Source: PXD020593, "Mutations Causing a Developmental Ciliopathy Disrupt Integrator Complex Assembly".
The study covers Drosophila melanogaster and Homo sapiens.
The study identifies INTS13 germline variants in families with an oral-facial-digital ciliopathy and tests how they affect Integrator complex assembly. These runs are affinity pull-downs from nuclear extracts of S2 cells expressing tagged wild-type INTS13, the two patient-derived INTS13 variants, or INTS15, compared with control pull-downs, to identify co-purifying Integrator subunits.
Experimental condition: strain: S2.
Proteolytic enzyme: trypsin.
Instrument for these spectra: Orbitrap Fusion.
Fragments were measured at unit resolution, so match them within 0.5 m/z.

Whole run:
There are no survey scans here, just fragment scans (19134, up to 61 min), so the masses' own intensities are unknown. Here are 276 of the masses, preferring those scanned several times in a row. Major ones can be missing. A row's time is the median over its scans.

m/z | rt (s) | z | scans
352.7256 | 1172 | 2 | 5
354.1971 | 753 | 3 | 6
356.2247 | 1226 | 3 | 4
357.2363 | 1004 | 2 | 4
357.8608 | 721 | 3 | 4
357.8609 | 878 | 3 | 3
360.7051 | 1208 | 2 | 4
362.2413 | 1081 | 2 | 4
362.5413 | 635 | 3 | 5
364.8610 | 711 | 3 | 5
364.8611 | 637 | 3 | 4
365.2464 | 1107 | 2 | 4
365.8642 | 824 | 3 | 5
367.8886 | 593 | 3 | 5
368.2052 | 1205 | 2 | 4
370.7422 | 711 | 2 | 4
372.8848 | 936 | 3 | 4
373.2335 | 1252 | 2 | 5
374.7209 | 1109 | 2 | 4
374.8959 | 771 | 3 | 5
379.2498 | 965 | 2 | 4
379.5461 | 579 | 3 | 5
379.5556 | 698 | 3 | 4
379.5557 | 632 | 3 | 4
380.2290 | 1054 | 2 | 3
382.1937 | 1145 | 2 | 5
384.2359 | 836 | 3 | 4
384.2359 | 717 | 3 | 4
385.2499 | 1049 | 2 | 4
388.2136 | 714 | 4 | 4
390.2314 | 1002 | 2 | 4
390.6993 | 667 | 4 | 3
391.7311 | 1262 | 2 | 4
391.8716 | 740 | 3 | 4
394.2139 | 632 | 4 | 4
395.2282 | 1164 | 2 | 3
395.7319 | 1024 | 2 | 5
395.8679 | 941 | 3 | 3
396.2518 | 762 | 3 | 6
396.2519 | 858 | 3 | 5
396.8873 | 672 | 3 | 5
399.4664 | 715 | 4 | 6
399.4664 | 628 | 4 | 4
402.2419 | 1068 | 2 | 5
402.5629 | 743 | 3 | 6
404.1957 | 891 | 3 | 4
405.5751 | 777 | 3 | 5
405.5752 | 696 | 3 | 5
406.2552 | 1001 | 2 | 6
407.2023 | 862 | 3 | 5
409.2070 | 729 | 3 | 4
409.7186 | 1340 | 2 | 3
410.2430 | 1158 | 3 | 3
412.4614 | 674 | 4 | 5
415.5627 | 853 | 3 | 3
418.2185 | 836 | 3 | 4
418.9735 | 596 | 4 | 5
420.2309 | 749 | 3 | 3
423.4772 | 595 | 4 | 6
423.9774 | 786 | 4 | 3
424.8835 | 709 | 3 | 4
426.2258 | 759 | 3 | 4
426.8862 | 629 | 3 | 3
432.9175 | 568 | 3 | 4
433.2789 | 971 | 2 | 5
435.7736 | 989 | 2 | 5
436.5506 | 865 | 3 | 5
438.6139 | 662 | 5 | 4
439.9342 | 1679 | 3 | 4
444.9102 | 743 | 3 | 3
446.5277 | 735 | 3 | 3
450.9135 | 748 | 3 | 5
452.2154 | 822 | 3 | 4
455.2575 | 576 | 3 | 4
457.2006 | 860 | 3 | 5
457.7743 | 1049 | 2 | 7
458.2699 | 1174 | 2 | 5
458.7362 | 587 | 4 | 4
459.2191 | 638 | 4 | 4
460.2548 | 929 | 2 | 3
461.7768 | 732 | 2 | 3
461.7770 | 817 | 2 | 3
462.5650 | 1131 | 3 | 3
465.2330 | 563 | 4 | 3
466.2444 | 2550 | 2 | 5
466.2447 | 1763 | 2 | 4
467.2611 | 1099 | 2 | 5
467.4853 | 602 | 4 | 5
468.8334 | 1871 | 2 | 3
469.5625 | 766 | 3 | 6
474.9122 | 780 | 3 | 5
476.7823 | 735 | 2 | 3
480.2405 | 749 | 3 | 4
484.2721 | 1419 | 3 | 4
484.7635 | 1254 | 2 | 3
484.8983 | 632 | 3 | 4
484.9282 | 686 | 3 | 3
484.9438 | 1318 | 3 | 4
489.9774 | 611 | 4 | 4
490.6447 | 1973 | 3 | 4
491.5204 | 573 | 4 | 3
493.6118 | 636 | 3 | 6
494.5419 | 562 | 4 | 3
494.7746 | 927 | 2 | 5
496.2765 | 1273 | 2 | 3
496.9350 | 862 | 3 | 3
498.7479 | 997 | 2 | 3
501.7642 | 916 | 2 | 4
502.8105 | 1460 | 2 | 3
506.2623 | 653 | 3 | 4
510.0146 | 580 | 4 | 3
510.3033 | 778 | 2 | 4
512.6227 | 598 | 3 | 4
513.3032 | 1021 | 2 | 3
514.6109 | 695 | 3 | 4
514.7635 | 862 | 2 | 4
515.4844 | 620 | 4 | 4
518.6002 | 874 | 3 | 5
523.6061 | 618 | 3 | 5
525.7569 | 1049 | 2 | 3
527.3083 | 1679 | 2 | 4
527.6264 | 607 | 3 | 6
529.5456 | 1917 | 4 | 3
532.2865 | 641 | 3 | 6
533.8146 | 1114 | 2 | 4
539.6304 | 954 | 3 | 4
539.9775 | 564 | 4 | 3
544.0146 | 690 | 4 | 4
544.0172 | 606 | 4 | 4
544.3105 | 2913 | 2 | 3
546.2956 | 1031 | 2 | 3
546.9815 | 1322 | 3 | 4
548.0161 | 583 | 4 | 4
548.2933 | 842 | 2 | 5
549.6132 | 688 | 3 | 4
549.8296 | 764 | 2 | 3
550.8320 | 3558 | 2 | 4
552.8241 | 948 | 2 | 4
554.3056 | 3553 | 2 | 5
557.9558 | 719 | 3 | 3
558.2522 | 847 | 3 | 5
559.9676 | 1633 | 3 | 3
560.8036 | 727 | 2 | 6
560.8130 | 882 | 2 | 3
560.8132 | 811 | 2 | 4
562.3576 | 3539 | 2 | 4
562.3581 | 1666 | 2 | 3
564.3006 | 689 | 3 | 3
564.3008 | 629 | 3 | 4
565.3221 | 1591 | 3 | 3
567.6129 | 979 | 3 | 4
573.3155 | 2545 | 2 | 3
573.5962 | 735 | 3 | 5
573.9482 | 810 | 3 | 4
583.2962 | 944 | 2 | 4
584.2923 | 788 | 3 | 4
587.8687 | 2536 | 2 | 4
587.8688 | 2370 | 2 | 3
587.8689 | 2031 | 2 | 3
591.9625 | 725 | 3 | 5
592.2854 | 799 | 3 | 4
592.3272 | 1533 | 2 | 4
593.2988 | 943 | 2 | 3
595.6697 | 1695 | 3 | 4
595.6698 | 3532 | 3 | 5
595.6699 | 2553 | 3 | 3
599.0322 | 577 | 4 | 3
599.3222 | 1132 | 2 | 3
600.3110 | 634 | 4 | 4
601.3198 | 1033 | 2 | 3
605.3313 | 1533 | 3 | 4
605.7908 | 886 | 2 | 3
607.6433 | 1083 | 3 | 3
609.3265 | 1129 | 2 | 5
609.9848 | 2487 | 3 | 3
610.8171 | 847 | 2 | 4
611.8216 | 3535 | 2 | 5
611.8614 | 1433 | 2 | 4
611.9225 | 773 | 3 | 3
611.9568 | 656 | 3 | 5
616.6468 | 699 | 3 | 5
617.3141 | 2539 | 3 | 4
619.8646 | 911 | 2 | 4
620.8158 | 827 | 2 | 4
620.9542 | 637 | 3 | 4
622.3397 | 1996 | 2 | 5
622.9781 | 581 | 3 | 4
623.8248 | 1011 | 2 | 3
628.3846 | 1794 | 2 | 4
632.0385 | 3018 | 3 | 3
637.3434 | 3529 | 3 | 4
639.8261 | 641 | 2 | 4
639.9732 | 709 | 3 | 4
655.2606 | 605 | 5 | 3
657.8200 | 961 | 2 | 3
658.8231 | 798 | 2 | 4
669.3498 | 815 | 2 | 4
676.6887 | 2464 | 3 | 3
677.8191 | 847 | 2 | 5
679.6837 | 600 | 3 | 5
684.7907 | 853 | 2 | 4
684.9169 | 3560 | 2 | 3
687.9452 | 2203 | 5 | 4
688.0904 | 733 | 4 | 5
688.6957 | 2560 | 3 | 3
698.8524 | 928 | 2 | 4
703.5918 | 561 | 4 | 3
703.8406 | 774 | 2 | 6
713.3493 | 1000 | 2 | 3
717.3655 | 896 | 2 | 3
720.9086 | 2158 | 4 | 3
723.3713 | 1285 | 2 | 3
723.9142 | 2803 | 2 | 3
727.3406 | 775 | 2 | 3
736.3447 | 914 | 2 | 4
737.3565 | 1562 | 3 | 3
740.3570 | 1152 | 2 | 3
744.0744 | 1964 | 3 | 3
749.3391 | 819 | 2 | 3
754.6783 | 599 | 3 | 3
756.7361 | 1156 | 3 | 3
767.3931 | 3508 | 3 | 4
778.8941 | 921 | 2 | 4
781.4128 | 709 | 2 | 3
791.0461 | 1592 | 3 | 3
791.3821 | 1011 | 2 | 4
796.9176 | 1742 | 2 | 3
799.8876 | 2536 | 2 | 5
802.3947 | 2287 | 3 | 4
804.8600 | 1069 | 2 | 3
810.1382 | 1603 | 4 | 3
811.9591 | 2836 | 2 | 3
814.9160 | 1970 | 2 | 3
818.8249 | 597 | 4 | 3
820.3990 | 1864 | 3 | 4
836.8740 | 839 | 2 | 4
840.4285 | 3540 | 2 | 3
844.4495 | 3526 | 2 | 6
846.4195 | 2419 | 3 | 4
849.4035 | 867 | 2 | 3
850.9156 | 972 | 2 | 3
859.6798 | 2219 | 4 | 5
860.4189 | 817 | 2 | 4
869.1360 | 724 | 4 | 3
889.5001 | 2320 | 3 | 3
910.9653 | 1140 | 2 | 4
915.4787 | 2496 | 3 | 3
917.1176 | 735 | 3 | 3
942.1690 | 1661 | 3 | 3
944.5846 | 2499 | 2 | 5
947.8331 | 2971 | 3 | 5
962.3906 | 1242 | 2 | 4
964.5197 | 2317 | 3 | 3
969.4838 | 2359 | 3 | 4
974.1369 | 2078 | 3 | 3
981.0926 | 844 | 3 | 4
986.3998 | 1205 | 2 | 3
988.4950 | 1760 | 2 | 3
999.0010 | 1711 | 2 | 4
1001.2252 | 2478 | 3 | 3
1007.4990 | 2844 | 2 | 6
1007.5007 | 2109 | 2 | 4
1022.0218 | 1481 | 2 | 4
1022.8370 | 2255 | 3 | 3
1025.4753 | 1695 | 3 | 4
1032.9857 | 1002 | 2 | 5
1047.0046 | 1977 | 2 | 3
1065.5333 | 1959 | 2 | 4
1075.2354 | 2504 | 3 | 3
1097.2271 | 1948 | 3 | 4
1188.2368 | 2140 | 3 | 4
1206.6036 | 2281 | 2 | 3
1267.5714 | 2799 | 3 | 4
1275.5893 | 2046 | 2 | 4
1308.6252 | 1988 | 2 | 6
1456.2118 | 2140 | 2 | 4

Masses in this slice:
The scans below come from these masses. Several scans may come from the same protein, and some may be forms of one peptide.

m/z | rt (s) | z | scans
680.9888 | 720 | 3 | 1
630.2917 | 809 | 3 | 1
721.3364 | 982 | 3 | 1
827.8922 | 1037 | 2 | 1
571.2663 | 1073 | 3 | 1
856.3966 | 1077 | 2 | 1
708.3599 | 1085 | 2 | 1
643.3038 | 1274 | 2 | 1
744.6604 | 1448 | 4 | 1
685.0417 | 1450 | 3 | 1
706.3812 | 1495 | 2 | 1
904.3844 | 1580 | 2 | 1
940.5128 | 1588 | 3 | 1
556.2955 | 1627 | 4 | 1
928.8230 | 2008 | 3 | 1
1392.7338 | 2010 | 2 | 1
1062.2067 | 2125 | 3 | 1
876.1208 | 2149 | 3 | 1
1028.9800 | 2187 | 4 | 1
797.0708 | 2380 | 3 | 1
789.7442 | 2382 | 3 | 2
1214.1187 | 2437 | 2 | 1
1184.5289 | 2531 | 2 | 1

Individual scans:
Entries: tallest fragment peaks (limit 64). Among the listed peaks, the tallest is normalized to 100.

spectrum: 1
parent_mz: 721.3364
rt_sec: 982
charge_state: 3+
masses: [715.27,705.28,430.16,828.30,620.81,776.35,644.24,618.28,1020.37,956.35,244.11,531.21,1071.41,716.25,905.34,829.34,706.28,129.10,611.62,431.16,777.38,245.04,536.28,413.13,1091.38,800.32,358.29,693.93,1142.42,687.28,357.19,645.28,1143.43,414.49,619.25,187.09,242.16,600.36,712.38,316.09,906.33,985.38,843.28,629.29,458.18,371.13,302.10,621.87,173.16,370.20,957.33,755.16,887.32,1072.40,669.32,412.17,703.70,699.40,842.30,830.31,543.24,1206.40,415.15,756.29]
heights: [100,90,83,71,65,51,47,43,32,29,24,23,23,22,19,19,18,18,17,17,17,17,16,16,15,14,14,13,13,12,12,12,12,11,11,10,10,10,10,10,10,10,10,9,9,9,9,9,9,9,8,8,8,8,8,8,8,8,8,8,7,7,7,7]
Putative peptide: RDVSGEALQDADEASSTPTGR 0.99
Source protein: Cytokine-like nuclear factor N-PAC (Ndf, Q8T079)
Fragment ions:
430.16,y4
531.21,y5
618.28,y6
705.28,y7
776.35,y8
905.34,y9
1020.37,y10
1091.38,y11
1206.40,y12
371.13,b3
458.18,b4
644.24,b6
715.27,b7
358.29,b7(2+)
828.30,b8
415.15,b8(2+)
956.35,b9
1071.41,b10
536.28,b10(2+)
1142.42,b11
629.29,b12(2+)
693.93,b13(2+)
316.09,y3-NH3
412.17,y4-H2O
413.13,y4-NH3
985.38,b20-H2O(2+)
129.10,a1
244.11,a2
800.32,a8
687.28,y7-H2O or a7
887.32,y9-H2O or y18-H2O(2+)
431.16,y4 iso1
619.25,y6 iso1
645.28,b6 iso1
706.28,y7 iso1
716.25,b7 iso1
777.38,y8 iso1
829.34,b8 iso1
906.33,y9 iso1
957.33,b9 iso1
1072.40,b10 iso1
1143.43,b11 iso1

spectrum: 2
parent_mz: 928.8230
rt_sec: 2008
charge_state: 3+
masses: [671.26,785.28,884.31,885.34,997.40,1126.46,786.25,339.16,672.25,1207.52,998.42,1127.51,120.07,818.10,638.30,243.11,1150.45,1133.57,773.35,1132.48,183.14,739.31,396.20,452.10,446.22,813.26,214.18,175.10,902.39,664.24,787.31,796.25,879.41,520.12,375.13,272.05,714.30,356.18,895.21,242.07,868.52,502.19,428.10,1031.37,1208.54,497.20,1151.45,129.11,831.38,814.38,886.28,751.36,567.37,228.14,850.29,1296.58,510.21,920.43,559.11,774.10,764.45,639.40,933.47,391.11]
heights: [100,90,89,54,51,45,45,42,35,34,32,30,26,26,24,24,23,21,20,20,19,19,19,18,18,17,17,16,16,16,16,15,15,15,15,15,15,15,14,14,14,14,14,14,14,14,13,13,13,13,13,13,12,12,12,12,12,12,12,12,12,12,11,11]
Putative peptide: QISGTASSVAFTPLQGLEIVNPQAAER 0.99
Source protein: U4/U6 small nuclear ribonucleoprotein Prp31 (Prp31, Q9VUM1)
Fragment ions:
175.10,y1
375.13,y3
446.22,y4
671.26,y6
785.28,y7
884.31,y8
997.40,y9
1126.46,y10
1296.58,y12
818.10,y15(2+)
868.52,y16(2+)
242.07,b2
831.38,b9
902.39,b10
1150.45,b12
773.35,b16(2+)
428.10,y4-H2O
714.30,b8-H2O
813.26,b9-H2O
1031.37,b11-H2O
1132.48,b12-H2O
764.45,b16-H2O(2+)
120.07,immonium F
672.25,y6 iso1
786.25,y7 iso1
885.34,y8 iso1
998.42,y9 iso1
1127.51,y10 iso1
1151.45,b12 iso1

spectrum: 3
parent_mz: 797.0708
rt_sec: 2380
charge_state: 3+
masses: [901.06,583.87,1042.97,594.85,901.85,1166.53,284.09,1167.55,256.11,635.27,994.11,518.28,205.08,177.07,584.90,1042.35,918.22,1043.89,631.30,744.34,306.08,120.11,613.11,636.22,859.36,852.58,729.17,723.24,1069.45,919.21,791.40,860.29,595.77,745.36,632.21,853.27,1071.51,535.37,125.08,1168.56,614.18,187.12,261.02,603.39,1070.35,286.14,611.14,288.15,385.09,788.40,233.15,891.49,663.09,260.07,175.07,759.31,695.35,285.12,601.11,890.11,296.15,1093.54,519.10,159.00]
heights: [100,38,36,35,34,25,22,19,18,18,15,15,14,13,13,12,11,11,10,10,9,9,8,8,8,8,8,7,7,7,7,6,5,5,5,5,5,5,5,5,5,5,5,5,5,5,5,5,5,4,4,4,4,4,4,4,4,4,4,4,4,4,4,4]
Putative peptide: GFTPWPGMIVDPPLDLLSQQR, carrying a sodium ion in place of a proton (+21.982 Da) at an undetermined site 0.90
Source protein: Cytokine-like nuclear factor N-PAC (Ndf, Q8T079)
Fragment ions:
175.07,y1
518.28,y4
631.30,y5
744.34,y6
859.36,y7
1069.45,y9
583.87,y10(2+)
852.58,y15(2+)
901.06,y16(2+)
994.11,y17(2+)
1042.97,y18(2+)
205.08,b2
306.08,b3
286.14,y2-NH3
187.12,b2-H2O
288.15,b3-H2O
385.09,b4-H2O
177.07,a2
1166.53,y10 or y20(2+)
120.11,immonium F
159.00,immonium W
519.10,y4 iso1
632.21,y5 iso1
745.36,y6 iso1
1070.35,y9 iso1

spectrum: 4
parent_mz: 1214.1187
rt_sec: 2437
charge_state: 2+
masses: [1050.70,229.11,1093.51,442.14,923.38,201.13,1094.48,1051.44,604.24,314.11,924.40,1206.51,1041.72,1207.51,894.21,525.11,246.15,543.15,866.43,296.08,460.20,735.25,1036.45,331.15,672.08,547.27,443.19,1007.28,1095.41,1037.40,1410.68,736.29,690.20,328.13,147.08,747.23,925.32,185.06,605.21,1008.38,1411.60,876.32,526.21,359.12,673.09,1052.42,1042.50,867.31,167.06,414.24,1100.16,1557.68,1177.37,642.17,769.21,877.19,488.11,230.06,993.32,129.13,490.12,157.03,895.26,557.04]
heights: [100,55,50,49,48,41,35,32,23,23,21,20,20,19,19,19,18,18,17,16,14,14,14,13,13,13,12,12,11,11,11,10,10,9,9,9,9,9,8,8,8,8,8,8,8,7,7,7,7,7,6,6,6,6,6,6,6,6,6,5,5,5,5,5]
Putative peptide: DIVPSEQTFGFLGLGMMGSTIVK 0.99
Source protein: Cytokine-like nuclear factor N-PAC (Ndf, Q8T079)
Fragment ions:
147.08,y1
246.15,y2
359.12,y3
460.20,y4
547.27,y5
604.24,y6
735.25,y7
866.43,y8
923.38,y9
1036.45,y10
1093.51,y11
1206.51,y12
1410.68,y14
1557.68,y15
894.21,y17(2+)
1050.70,y20(2+)
1100.16,y21(2+)
229.11,b2
328.13,b3
769.21,b7
129.13,y1-H2O
442.14,y4-H2O
201.13,a2
605.21,y6 iso1
867.31,y8 iso1
924.40,y9 iso1
1037.40,y10 iso1
1094.48,y11 iso1
1411.60,y14 iso1

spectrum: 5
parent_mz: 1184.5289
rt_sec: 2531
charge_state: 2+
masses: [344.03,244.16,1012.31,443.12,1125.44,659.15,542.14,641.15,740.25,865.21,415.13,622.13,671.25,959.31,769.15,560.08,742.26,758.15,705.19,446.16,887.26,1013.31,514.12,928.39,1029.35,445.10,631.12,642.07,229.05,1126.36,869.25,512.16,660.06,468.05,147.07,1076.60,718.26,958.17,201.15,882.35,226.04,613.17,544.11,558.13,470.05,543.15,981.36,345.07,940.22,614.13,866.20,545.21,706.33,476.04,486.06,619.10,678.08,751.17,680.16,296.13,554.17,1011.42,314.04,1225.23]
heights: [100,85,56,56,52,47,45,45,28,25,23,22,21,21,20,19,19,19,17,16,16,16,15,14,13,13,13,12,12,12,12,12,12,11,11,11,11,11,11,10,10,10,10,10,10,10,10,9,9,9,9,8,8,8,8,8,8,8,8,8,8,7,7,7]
Putative peptide: DTPMDVVEAADVIFC(+57.02)C(+57.02)VSDPK 0.99
Source protein: Cytokine-like nuclear factor N-PAC (Ndf, Q8T079)
Fragment ions:
147.07,y1
244.16,y2
446.16,y4
545.21,y5
705.19,y6
865.21,y7
1012.31,y8
1125.44,y9
1076.60,y19(2+)
314.04,b3
445.10,b4
560.08,b5
659.15,b6
758.15,b7
887.26,b8
958.17,b9
1029.35,b10
226.04,y2-H2O
296.13,b3-H2O
542.14,b5-H2O
641.15,b6-H2O
740.25,b7-H2O
869.25,b8-H2O
940.22,b9-H2O
1011.42,b10-H2O
1225.23,b12-H2O
631.12,a6
543.15,b5-H2O iso1
642.07,b6-H2O iso1
660.06,b6 iso1
706.33,y6 iso1
866.20,y7 iso1
1013.31,y8 iso1

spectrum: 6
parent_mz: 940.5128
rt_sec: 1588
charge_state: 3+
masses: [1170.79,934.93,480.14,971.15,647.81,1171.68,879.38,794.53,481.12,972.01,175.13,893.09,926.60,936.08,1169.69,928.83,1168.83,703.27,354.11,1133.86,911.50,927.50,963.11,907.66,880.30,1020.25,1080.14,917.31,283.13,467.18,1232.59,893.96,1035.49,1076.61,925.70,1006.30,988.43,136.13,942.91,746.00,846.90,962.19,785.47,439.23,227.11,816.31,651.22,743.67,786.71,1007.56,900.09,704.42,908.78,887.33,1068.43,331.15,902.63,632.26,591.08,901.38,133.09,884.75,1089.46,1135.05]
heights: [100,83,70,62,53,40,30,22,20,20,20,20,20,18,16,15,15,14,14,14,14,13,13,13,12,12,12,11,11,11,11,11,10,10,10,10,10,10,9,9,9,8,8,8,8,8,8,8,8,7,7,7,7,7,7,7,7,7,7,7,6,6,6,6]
Putative peptide: APNAIALLDRPVVTRPEAQVIDMSSR 0.99
Source protein: Cytokine-like nuclear factor N-PAC (Ndf, Q8T079)
Fragment ions:
175.13,y1
480.14,y4
1006.30,y9
1232.59,y11
893.09,y16(2+)
971.15,y17(2+)
647.81,y17(3+)
283.13,b3
354.11,b4
467.18,b5
651.22,b7
879.38,b9
1035.49,b10
794.53,b15(2+)
907.66,b17(2+)
942.91,b18(2+)
1170.79,b22(2+)
331.15,y3-H2O
988.43,y9-H2O
962.19,y17-H2O(2+)
439.23,a5
785.47,b15-H2O(2+) or y21(3+)
481.12,y4 iso1
880.30,b9 iso1

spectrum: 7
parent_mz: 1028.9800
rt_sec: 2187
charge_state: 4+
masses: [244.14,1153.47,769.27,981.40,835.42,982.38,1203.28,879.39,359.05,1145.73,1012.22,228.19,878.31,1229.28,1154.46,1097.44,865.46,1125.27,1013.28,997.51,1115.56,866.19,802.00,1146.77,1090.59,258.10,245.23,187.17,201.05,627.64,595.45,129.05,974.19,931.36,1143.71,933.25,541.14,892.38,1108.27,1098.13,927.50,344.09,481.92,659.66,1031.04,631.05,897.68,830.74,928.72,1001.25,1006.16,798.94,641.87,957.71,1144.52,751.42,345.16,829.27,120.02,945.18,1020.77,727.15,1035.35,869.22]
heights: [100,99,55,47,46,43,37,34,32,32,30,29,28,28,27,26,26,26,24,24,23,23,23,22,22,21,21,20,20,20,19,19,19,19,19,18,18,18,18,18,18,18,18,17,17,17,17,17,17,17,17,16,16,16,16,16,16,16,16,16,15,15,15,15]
Against scan 5, the neutral mass is about 1744.85 Da heavier. The peaks in common include scan 5's y2, y8 and y9.
Putative peptide: TIDKC(+57.02)QPFAEAGAEVKDTPMDVVEAADVIFC(+57.02)C(+57.02)VSDPK 0.90
Source protein: Cytokine-like nuclear factor N-PAC (Ndf, Q8T079)
Fragment ions:
244.14,y2
359.05,y3
1012.22,y8
1125.27,y9
659.66,b12(2+)
981.40,b18(2+)
1153.47,b21(2+)
769.27,b21(3+)
835.42,b23(3+)
129.05,y1-H2O
1108.27,y9-NH3
187.17,a2
120.02,immonium F
1013.28,y8 iso1

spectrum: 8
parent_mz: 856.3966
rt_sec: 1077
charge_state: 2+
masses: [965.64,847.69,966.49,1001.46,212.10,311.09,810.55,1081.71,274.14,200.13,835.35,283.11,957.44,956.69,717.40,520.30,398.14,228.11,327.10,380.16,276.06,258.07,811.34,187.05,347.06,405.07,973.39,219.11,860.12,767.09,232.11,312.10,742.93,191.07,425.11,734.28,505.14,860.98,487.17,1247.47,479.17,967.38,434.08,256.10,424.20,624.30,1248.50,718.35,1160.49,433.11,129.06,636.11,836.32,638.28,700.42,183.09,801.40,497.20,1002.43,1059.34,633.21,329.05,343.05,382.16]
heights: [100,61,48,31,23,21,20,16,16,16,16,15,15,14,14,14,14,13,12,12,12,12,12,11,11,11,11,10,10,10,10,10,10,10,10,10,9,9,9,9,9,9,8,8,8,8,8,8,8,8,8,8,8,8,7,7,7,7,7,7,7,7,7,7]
Putative peptide: QVVDVC(+57.02)DEFSKEEK 0.90
Source protein: ATP-dependent RNA helicase p62 (Rm62, P19109)
Fragment ions:
276.06,y2
405.07,y3
767.09,y6
636.11,y10(2+)
742.93,y12(2+)
228.11,b2
327.10,b3
129.06,y1-H2O
258.07,y2-H2O
497.20,y8-H2O(2+)
424.20,b4-H2O
425.11,b4-NH3
200.13,a2
847.69,parent-H2O(2+)

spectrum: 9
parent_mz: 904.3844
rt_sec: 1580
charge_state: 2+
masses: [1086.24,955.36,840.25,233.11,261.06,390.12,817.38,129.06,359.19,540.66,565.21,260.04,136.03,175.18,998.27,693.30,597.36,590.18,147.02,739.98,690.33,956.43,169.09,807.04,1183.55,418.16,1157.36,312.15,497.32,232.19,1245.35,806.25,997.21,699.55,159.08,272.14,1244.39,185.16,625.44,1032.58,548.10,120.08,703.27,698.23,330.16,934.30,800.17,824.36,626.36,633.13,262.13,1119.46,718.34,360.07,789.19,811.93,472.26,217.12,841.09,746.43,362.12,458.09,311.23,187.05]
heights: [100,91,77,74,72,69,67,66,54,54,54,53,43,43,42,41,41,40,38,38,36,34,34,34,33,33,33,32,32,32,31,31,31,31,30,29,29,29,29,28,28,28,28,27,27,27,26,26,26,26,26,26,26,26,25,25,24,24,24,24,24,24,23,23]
Putative peptide: SSPYESAMDFQFGEGR 0.99
Source protein: GATA-binding factor A (pnr, P52168)
Fragment ions:
232.19,y2
418.16,y4
565.21,y5
693.30,y6
840.25,y7
955.36,y8
1086.24,y9
1157.36,y10
1244.39,y11
817.38,y14(2+)
272.14,b3
548.10,y5-NH3
633.13,b6-H2O
147.02,a2
175.18,y1 or b2
120.08,immonium F
136.03,immonium Y
841.09,y7 iso1
956.43,y8 iso1

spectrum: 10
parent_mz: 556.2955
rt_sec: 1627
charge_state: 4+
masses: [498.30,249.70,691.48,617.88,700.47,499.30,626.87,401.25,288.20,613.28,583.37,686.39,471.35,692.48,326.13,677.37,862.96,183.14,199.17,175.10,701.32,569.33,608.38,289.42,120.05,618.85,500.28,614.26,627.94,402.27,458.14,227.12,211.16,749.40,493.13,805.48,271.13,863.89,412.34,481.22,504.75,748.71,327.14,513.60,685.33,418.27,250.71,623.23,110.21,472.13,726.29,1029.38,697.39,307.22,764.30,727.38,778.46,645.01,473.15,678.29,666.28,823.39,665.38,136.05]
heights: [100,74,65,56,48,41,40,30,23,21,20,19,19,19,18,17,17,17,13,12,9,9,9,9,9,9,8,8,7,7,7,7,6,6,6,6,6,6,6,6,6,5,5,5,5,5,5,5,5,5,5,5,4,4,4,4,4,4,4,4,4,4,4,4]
Putative peptide: unidentified

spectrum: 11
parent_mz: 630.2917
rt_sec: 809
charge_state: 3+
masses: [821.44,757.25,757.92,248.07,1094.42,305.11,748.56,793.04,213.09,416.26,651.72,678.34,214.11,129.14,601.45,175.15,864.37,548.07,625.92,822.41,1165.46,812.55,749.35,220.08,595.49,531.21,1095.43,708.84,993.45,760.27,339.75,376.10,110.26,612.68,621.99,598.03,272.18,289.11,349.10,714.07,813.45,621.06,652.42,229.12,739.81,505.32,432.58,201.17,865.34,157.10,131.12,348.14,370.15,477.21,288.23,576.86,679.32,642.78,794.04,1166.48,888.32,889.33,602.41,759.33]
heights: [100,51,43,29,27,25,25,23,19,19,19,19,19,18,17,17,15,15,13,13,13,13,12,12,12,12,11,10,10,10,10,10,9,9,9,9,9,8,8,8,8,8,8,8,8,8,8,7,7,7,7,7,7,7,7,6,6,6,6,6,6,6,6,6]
Putative peptide: SC(+57.02)GAPNHATEADFDKIR 0.99
Source protein: Cytokine-like nuclear factor N-PAC (Ndf, Q8T079)
Fragment ions:
175.15,y1
288.23,y2
416.26,y3
531.21,y4
678.34,y5
339.75,y5(2+)
864.37,y7
993.45,y8
1094.42,y9
1165.46,y10
651.72,y11(2+)
708.84,y12(2+)
757.25,y13(2+)
793.04,y14(2+)
821.44,y15(2+)
601.45,y16(3+)
248.07,b2
305.11,b3
376.10,b4
157.10,y1-H2O
642.78,y11-H2O(2+)
748.56,y13-H2O(2+)
812.55,y15-H2O(2+)
220.08,a2
348.14,a4
548.07,y9(2+) or y15(3+)
110.26,immonium H
679.32,y5 iso1
865.34,y7 iso1
1095.43,y9 iso1
1166.48,y10 iso1

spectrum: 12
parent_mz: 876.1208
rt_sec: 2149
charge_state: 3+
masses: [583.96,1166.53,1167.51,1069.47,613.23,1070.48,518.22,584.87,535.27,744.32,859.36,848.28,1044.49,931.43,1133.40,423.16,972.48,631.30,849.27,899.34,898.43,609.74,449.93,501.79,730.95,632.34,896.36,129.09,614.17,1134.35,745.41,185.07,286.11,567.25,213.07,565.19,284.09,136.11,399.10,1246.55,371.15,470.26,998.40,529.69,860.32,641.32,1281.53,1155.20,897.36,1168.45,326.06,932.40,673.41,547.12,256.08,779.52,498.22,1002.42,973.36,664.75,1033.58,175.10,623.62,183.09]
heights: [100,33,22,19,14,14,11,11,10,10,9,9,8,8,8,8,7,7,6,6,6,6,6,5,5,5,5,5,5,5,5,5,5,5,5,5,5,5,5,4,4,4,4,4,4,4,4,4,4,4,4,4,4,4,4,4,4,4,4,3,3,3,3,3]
Against scan 3, the neutral mass is about 237.15 Da heavier. Recurring here: that scan's y1, y4, y5, y6, y7, y9 and y10(2+).
Putative peptide: MKGFTPWPGMIVDPPLDLLSQQR 0.99
Source protein: Cytokine-like nuclear factor N-PAC (Ndf, Q8T079)
Fragment ions:
175.10,y1
518.22,y4
631.30,y5
744.32,y6
859.36,y7
972.48,y8
1069.47,y9
535.27,y9(2+)
1166.53,y10
583.96,y10(2+)
1281.53,y11
641.32,y11(2+)
565.19,b5
848.28,b7
1002.42,b9
501.79,b9(2+)
1133.40,b10
567.25,b10(2+)
1246.55,b11
623.62,b11(2+)
673.41,b12(2+)
730.95,b13(2+)
779.52,b14(2+)
998.40,b18(2+)
286.11,y2-NH3
613.23,y5-H2O
547.12,b5-H2O
614.17,y5-H2O iso1
745.41,y6 iso1
860.32,y7 iso1
973.36,y8 iso1
1070.48,y9 iso1
1134.35,b10 iso1
1167.51,y10 iso1

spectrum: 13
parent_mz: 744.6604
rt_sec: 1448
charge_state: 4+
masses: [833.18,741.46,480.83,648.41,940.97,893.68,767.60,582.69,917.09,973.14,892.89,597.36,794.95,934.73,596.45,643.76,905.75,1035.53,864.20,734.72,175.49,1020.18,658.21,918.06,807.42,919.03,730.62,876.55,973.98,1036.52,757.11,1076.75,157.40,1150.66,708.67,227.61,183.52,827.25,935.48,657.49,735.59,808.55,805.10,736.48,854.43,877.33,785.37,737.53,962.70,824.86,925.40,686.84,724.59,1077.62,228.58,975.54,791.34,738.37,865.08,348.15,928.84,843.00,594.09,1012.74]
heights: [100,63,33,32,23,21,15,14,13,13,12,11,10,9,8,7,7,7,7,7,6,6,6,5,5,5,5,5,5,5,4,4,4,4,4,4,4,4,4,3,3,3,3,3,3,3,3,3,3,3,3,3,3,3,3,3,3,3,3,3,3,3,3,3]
Putative peptide: RAPNAIALLDRPVVTRPEAQVIDMSSR 0.99
Source protein: Cytokine-like nuclear factor N-PAC (Ndf, Q8T079)
Fragment ions:
935.48,y8
892.89,y16(2+)
917.09,y25(3+)
940.97,y26(3+)
1035.53,b10
833.18,b23(3+)
794.95,y14(2+) or b15(2+)
934.73,b26(3+) or y26-H2O(3+)
1036.52,b10 iso1

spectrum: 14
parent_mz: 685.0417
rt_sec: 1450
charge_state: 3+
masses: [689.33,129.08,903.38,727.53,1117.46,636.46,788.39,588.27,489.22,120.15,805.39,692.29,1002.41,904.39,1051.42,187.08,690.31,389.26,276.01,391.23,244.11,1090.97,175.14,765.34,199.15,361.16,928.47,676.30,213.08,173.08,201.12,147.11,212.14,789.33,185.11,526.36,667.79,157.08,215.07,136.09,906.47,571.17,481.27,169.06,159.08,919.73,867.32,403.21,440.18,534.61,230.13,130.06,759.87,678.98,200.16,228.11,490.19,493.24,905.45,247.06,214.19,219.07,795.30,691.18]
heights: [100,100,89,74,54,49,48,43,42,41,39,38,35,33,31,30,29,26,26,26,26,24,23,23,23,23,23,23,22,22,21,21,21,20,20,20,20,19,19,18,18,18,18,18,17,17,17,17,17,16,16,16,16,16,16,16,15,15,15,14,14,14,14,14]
Putative peptide: LAKPAPNLMDVDVTVQSVR 0.99
Source protein: U4/U6 small nuclear ribonucleoprotein Prp31 (Prp31, Q9VUM1)
Fragment ions:
175.14,y1
361.16,y3
489.22,y4
588.27,y5
689.33,y6
788.39,y7
903.38,y8
1002.41,y9
1117.46,y10
185.11,b2
481.27,b5
692.29,b7
805.39,b8
403.21,b8(2+)
1051.42,b10
526.36,b10(2+)
157.08,a2 or b3(2+)
678.98,parent-H2O(3+)
490.19,y4 iso1
690.31,y6 iso1
789.33,y7 iso1
904.39,y8 iso1

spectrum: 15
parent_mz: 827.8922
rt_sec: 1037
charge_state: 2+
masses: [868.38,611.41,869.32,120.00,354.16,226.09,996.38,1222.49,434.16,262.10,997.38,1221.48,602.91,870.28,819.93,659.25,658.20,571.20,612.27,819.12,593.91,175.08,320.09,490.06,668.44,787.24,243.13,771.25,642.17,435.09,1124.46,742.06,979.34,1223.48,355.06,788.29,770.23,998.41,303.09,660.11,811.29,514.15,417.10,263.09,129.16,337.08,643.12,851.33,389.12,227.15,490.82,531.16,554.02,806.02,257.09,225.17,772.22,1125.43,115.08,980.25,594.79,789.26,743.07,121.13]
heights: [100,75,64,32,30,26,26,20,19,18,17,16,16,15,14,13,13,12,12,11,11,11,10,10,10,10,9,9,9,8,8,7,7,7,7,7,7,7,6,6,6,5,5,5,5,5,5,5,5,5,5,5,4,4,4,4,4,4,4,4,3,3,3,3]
Putative peptide: GDFNPQQPLSHMQR 0.99
Source protein: Cytokine-like nuclear factor N-PAC (Ndf, Q8T079)
Fragment ions:
175.08,y1
303.09,y2
571.20,y4
658.20,y5
771.25,y6
868.38,y7
996.38,y8
1124.46,y9
668.44,y11(2+)
320.09,b3
531.16,b5
659.25,b6
787.24,b7
851.33,y7-NH3
514.15,b5-NH3
642.17,b6-NH3
770.23,b7-NH3
434.16,y3 or b4
611.41,y10(2+) or b11(2+)
1221.48,b11 or y10
819.12,parent-H2O(2+)
120.00,immonium F
643.12,b6-NH3 iso1
660.11,b6 iso1
772.22,y6 iso1
869.32,y7 iso1
1125.43,y9 iso1

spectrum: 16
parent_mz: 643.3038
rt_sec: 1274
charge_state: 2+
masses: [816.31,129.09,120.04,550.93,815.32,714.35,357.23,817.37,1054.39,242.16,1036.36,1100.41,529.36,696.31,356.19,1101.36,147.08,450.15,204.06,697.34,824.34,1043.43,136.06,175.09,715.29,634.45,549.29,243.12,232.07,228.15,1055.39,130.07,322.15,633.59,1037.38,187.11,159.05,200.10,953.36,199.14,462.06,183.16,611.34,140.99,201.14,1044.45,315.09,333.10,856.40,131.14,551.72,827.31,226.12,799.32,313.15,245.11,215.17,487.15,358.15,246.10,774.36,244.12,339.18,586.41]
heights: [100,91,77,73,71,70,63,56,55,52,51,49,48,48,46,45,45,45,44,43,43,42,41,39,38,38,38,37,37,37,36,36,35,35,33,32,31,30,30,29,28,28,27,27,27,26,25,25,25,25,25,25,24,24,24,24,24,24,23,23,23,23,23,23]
Putative peptide: C(+57.02)ATEQFVGAFR 0.99
Source protein: RING-type E3 ubiquitin transferase (CG11414, Q8IGT4)
Fragment ions:
175.09,y1
322.15,y2
450.15,y4
549.29,y5
696.31,y6
824.34,y7
953.36,y8
1054.39,y9
232.07,b2
333.10,b3
462.06,b4
315.09,b3-H2O
204.06,a2
634.45,parent-H2O(2+)
120.04,immonium F
1055.39,y9 iso1

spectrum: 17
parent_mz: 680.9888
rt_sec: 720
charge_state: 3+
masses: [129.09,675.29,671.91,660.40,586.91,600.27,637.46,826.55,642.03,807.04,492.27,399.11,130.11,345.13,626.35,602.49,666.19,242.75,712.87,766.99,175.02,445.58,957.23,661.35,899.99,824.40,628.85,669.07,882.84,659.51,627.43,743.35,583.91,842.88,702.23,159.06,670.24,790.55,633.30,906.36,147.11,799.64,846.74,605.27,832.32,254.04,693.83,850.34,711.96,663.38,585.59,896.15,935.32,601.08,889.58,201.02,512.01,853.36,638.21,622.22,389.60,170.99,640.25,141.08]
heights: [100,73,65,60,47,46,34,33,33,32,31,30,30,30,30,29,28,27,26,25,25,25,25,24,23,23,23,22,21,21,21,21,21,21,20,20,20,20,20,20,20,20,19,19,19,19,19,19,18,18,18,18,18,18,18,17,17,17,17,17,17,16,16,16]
Putative peptide: AGNFTQHINSSSHIENER 0.98
Source protein: FI20037p1 (CG4820-RB, H8F4U7)
Fragment ions:
175.02,y1
660.40,y5
399.11,y6(2+)
586.91,y10(2+)
711.96,y12(2+)
826.55,y14(2+)
899.99,y15(2+)
600.27,y15(3+)
957.23,y16(2+)
129.09,b2
492.27,b9(2+)
675.29,parent-H2O(3+)
661.35,y5 iso1

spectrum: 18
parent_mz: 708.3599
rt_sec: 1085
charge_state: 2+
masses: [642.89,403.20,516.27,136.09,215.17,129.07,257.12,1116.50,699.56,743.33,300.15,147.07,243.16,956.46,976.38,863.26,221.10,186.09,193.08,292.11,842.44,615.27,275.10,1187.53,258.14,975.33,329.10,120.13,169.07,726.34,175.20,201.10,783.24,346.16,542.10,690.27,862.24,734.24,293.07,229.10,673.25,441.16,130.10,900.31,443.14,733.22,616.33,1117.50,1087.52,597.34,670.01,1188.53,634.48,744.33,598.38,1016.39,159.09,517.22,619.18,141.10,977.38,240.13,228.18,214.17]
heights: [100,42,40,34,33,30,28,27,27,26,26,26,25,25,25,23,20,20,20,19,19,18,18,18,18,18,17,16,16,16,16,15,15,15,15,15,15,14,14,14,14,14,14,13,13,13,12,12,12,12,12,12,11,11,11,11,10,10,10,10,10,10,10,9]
Putative peptide: MPAC(+57.02)NVQVLGAQK 0.99
Source protein: U4/U6 small nuclear ribonucleoprotein Prp31 (Prp31, Q9VUM1)
Fragment ions:
147.07,y1
275.10,y2
346.16,y3
403.20,y4
516.27,y5
615.27,y6
743.33,y7
842.44,y8
956.46,y9
1116.50,y10
1187.53,y11
642.89,y12(2+)
229.10,b2
300.15,b3
673.25,b6
900.31,b8
129.07,y1-H2O
257.12,y2-H2O
329.10,y3-NH3
726.34,y7-NH3
783.24,b7-H2O
201.10,a2
699.56,parent-H2O(2+)
517.22,y5 iso1
744.33,y7 iso1
1117.50,y10 iso1
1188.53,y11 iso1

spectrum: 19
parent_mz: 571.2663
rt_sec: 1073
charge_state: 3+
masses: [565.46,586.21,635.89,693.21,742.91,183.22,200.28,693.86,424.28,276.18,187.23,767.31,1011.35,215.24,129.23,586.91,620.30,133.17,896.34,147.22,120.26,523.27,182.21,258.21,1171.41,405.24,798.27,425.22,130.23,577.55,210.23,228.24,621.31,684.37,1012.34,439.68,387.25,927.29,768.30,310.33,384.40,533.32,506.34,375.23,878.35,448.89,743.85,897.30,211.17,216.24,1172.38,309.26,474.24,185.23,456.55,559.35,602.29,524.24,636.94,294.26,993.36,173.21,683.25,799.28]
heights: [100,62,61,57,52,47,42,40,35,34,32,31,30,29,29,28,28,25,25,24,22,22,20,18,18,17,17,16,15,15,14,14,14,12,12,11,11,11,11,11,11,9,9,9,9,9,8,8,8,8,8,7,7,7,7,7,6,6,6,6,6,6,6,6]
Same neutral mass as scan 8, in a different charge state and at about the same time. Recurring here: that scan's y2, y3, y6, y10(2+) and y12(2+).
Putative peptide: QVVDVC(+57.02)DEFSKEEK 0.99
Source protein: ATP-dependent RNA helicase p62 (Rm62, P19109)
Fragment ions:
276.18,y2
405.24,y3
533.32,y4
620.30,y5
767.31,y6
896.34,y7
448.89,y7(2+)
1011.35,y8
506.34,y8(2+)
1171.41,y9
586.21,y9(2+)
635.89,y10(2+)
424.28,y10(3+)
693.21,y11(2+)
742.91,y12(2+)
602.29,y5-H2O
878.35,y7-H2O
439.68,y7-H2O(2+)
993.36,y8-H2O
309.26,b3-H2O
523.27,b5-H2O
683.25,b6-H2O
798.27,b7-H2O
927.29,b8-H2O
684.37,y11-H2O(2+) or b6-NH3
565.46,parent-H2O(3+)
621.31,y5 iso1
768.30,y6 iso1
897.30,y7 iso1
1012.34,y8 iso1
1172.38,y9 iso1

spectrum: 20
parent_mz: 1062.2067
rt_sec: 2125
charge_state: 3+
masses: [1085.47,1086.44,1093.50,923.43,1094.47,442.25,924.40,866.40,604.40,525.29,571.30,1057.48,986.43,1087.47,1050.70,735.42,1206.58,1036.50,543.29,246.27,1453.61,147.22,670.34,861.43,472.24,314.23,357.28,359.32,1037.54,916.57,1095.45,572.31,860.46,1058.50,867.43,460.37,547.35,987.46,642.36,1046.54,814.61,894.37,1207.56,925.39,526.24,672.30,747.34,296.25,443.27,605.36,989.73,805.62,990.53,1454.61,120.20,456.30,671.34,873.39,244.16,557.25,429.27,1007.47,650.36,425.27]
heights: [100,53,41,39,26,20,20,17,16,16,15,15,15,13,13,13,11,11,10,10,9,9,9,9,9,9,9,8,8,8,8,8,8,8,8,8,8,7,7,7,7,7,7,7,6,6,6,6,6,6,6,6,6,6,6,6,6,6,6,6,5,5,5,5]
Against scan 4, this peptide measures about 757.38 Da heavier. The peaks in common include that scan's y6, y7, y8, y9, y10, y11, y12 and y20(2+). Shifted by that mass: scan 4's b2 to 986.43 (b9 here), b3 to 1085.47 (b10 here).
Putative peptide: SNTLADRDIVPSEQTFGFLGLGMMGSTIVK 0.99
Source protein: Cytokine-like nuclear factor N-PAC (Ndf, Q8T079)
Fragment ions:
147.22,y1
246.27,y2
359.32,y3
460.37,y4
547.35,y5
604.40,y6
735.42,y7
866.40,y8
923.43,y9
1036.50,y10
1093.50,y11
1206.58,y12
1050.70,y20(2+)
873.39,b8
986.43,b9
1085.47,b10
543.29,b10(2+)
814.61,b15(2+)
916.57,b17(2+)
1046.54,b19(2+)
442.25,y4-H2O
1057.48,a10
605.36,y6 iso1
867.43,y8 iso1
924.40,y9 iso1
987.46,b9 iso1
1037.54,y10 iso1
1086.44,b10 iso1
1094.47,y11 iso1
1207.56,y12 iso1

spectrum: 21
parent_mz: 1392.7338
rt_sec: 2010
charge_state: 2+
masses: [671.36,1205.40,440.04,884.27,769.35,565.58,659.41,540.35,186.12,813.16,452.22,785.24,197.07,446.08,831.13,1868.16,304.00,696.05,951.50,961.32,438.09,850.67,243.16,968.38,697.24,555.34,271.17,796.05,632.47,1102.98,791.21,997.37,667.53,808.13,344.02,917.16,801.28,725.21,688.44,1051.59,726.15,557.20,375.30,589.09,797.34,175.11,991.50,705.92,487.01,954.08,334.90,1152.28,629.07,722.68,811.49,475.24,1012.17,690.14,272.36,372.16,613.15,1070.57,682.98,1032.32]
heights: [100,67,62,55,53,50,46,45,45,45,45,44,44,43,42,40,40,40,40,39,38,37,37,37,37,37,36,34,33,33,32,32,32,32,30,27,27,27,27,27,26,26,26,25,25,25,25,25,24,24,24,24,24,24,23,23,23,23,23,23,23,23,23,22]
The same neutral mass as scan 2, in a different charge state and at about the same time. Shared peaks include scan 2's y1, y4, y6, y7 and y9.
Putative peptide: QISGTASSVAFTPLQGLEIVNPQAAER 0.90
Source protein: U4/U6 small nuclear ribonucleoprotein Prp31 (Prp31, Q9VUM1)
Fragment ions:
175.11,y1
304.00,y2
446.08,y4
671.36,y6
785.24,y7
997.37,y9
769.35,y14(2+)
1070.57,y20(2+)
487.01,b5
557.20,y5-NH3
1032.32,b11-NH3
884.27,y8 or b10-H2O

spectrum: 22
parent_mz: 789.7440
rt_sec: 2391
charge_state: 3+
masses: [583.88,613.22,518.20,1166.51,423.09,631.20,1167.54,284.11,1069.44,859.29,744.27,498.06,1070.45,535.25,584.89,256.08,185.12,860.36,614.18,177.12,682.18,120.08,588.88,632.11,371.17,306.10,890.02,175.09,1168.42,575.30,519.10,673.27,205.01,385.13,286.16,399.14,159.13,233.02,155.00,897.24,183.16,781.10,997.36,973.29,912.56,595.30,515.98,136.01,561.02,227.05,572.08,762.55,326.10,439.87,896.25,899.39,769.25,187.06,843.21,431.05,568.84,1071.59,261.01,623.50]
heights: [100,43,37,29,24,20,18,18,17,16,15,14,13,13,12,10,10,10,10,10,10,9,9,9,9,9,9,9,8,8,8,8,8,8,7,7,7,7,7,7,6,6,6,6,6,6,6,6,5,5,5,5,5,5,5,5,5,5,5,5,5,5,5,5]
Compared with scan 3, the neutral mass is about 21.98 Da lighter. Shared peaks include scan 3's b3, y1, y4, y5, y6, y7, y9 and y10(2+). Shifted by that mass, divided by the ion's charge: scan 3's y16(2+) to 890.02.
Putative peptide: GFTPWPGMIVDPPLDLLSQQR 0.99
Source protein: Cytokine-like nuclear factor N-PAC (Ndf, Q8T079)
Fragment ions:
175.09,y1
431.05,y3
518.20,y4
631.20,y5
744.27,y6
859.29,y7
1069.44,y9
1166.51,y10
583.88,y10(2+)
890.02,y16(2+)
205.01,b2
306.10,b3
613.22,y5-H2O
385.13,b4-H2O
120.08,immonium F
519.10,y4 iso1
632.11,y5 iso1
860.36,y7 iso1
1070.45,y9 iso1
1167.54,y10 iso1

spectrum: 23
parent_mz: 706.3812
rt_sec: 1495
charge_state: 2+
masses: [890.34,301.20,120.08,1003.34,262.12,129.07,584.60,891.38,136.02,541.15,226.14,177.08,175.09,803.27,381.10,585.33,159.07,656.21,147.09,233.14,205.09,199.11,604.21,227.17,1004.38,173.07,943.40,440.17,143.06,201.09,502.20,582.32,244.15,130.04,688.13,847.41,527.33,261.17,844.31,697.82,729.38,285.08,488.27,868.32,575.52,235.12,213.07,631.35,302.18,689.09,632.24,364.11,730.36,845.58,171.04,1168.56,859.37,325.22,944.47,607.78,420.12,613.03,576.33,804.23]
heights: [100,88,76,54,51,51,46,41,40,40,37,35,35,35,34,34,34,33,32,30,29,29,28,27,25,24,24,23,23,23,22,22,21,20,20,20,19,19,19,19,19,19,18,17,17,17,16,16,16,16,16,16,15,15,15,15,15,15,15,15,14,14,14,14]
Putative peptide: AATPQVDFPALPGK 0.98
Source protein: RING-type E3 ubiquitin transferase (CG11414, Q8IGT4)
Fragment ions:
147.09,y1
301.20,y3
582.32,y6
729.38,y7
844.31,y8
943.40,y9
1168.56,y11
143.06,b2
244.15,b3
129.07,y1-H2O
226.14,b3-H2O
120.08,immonium F
944.47,y9 iso1

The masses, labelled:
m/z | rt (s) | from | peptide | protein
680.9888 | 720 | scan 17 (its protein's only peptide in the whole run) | AGNFTQHINSSSHIENER | FI20037p1 (H8F4U7) (rests on one peptide)
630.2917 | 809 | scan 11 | SC(+57.02)GAPNHATEADFDKIR | Ndf
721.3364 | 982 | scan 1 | RDVSGEALQDADEASSTPTGR | Ndf
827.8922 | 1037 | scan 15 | GDFNPQQPLSHMQR | Ndf
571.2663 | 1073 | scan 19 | QVVDVC(+57.02)DEFSKEEK | Rm62
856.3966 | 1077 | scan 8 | QVVDVC(+57.02)DEFSKEEK | Rm62
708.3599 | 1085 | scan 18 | MPAC(+57.02)NVQVLGAQK | Prp31
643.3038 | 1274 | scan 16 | C(+57.02)ATEQFVGAFR | RING-type E3 ubiquitin transferase (Q8IGT4)
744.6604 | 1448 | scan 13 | RAPNAIALLDRPVVTRPEAQVIDMSSR | Ndf
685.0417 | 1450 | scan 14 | LAKPAPNLMDVDVTVQSVR | Prp31
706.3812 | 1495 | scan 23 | AATPQVDFPALPGK | RING-type E3 ubiquitin transferase (Q8IGT4)
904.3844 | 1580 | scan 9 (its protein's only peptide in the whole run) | SSPYESAMDFQFGEGR | pnr (rests on one peptide)
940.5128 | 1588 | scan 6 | APNAIALLDRPVVTRPEAQVIDMSSR | Ndf
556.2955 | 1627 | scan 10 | no label | -
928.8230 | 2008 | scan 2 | QISGTASSVAFTPLQGLEIVNPQAAER | Prp31
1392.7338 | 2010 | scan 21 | QISGTASSVAFTPLQGLEIVNPQAAER | Prp31
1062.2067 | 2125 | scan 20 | SNTLADRDIVPSEQTFGFLGLGMMGSTIVK | Ndf
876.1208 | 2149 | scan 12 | MKGFTPWPGMIVDPPLDLLSQQR | Ndf
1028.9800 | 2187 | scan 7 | TIDKC(+57.02)QPFAEAGAEVKDTPMDVVEAADVIFC(+57.02)C(+57.02)VSDPK | Ndf
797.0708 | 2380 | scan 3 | GFTPWPGMIVDPPLDLLSQQR, carrying a sodium ion in place of a proton (+21.982 Da) at an undetermined site | Ndf
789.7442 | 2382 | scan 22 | GFTPWPGMIVDPPLDLLSQQR | Ndf
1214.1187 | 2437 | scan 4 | DIVPSEQTFGFLGLGMMGSTIVK | Ndf
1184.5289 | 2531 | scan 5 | DTPMDVVEAADVIFC(+57.02)C(+57.02)VSDPK | Ndf

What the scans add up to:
- Scans 1, 3, 4, 5, 6, 7, 11, 12, 13, 15, 20 and 22: 11 peptides of Cytokine-like nuclear factor N-PAC (Ndf, Q8T079). These scans cover residues 30-52, 119-135, 240-260, 276-332, 347-383 and 541-554 of its 602 residues.
- Scans 2, 14, 18 and 21: 3 peptides of U4/U6 small nuclear ribonucleoprotein Prp31 (Prp31, Q9VUM1). These scans cover residues 39-57, 252-264 and 451-477 of its 501 residues.
- Scans 16 and 23: 2 peptides of RING-type E3 ubiquitin transferase (CG11414, Q8IGT4). These scans cover residues 267-277 and 466-479 of its 867 residues.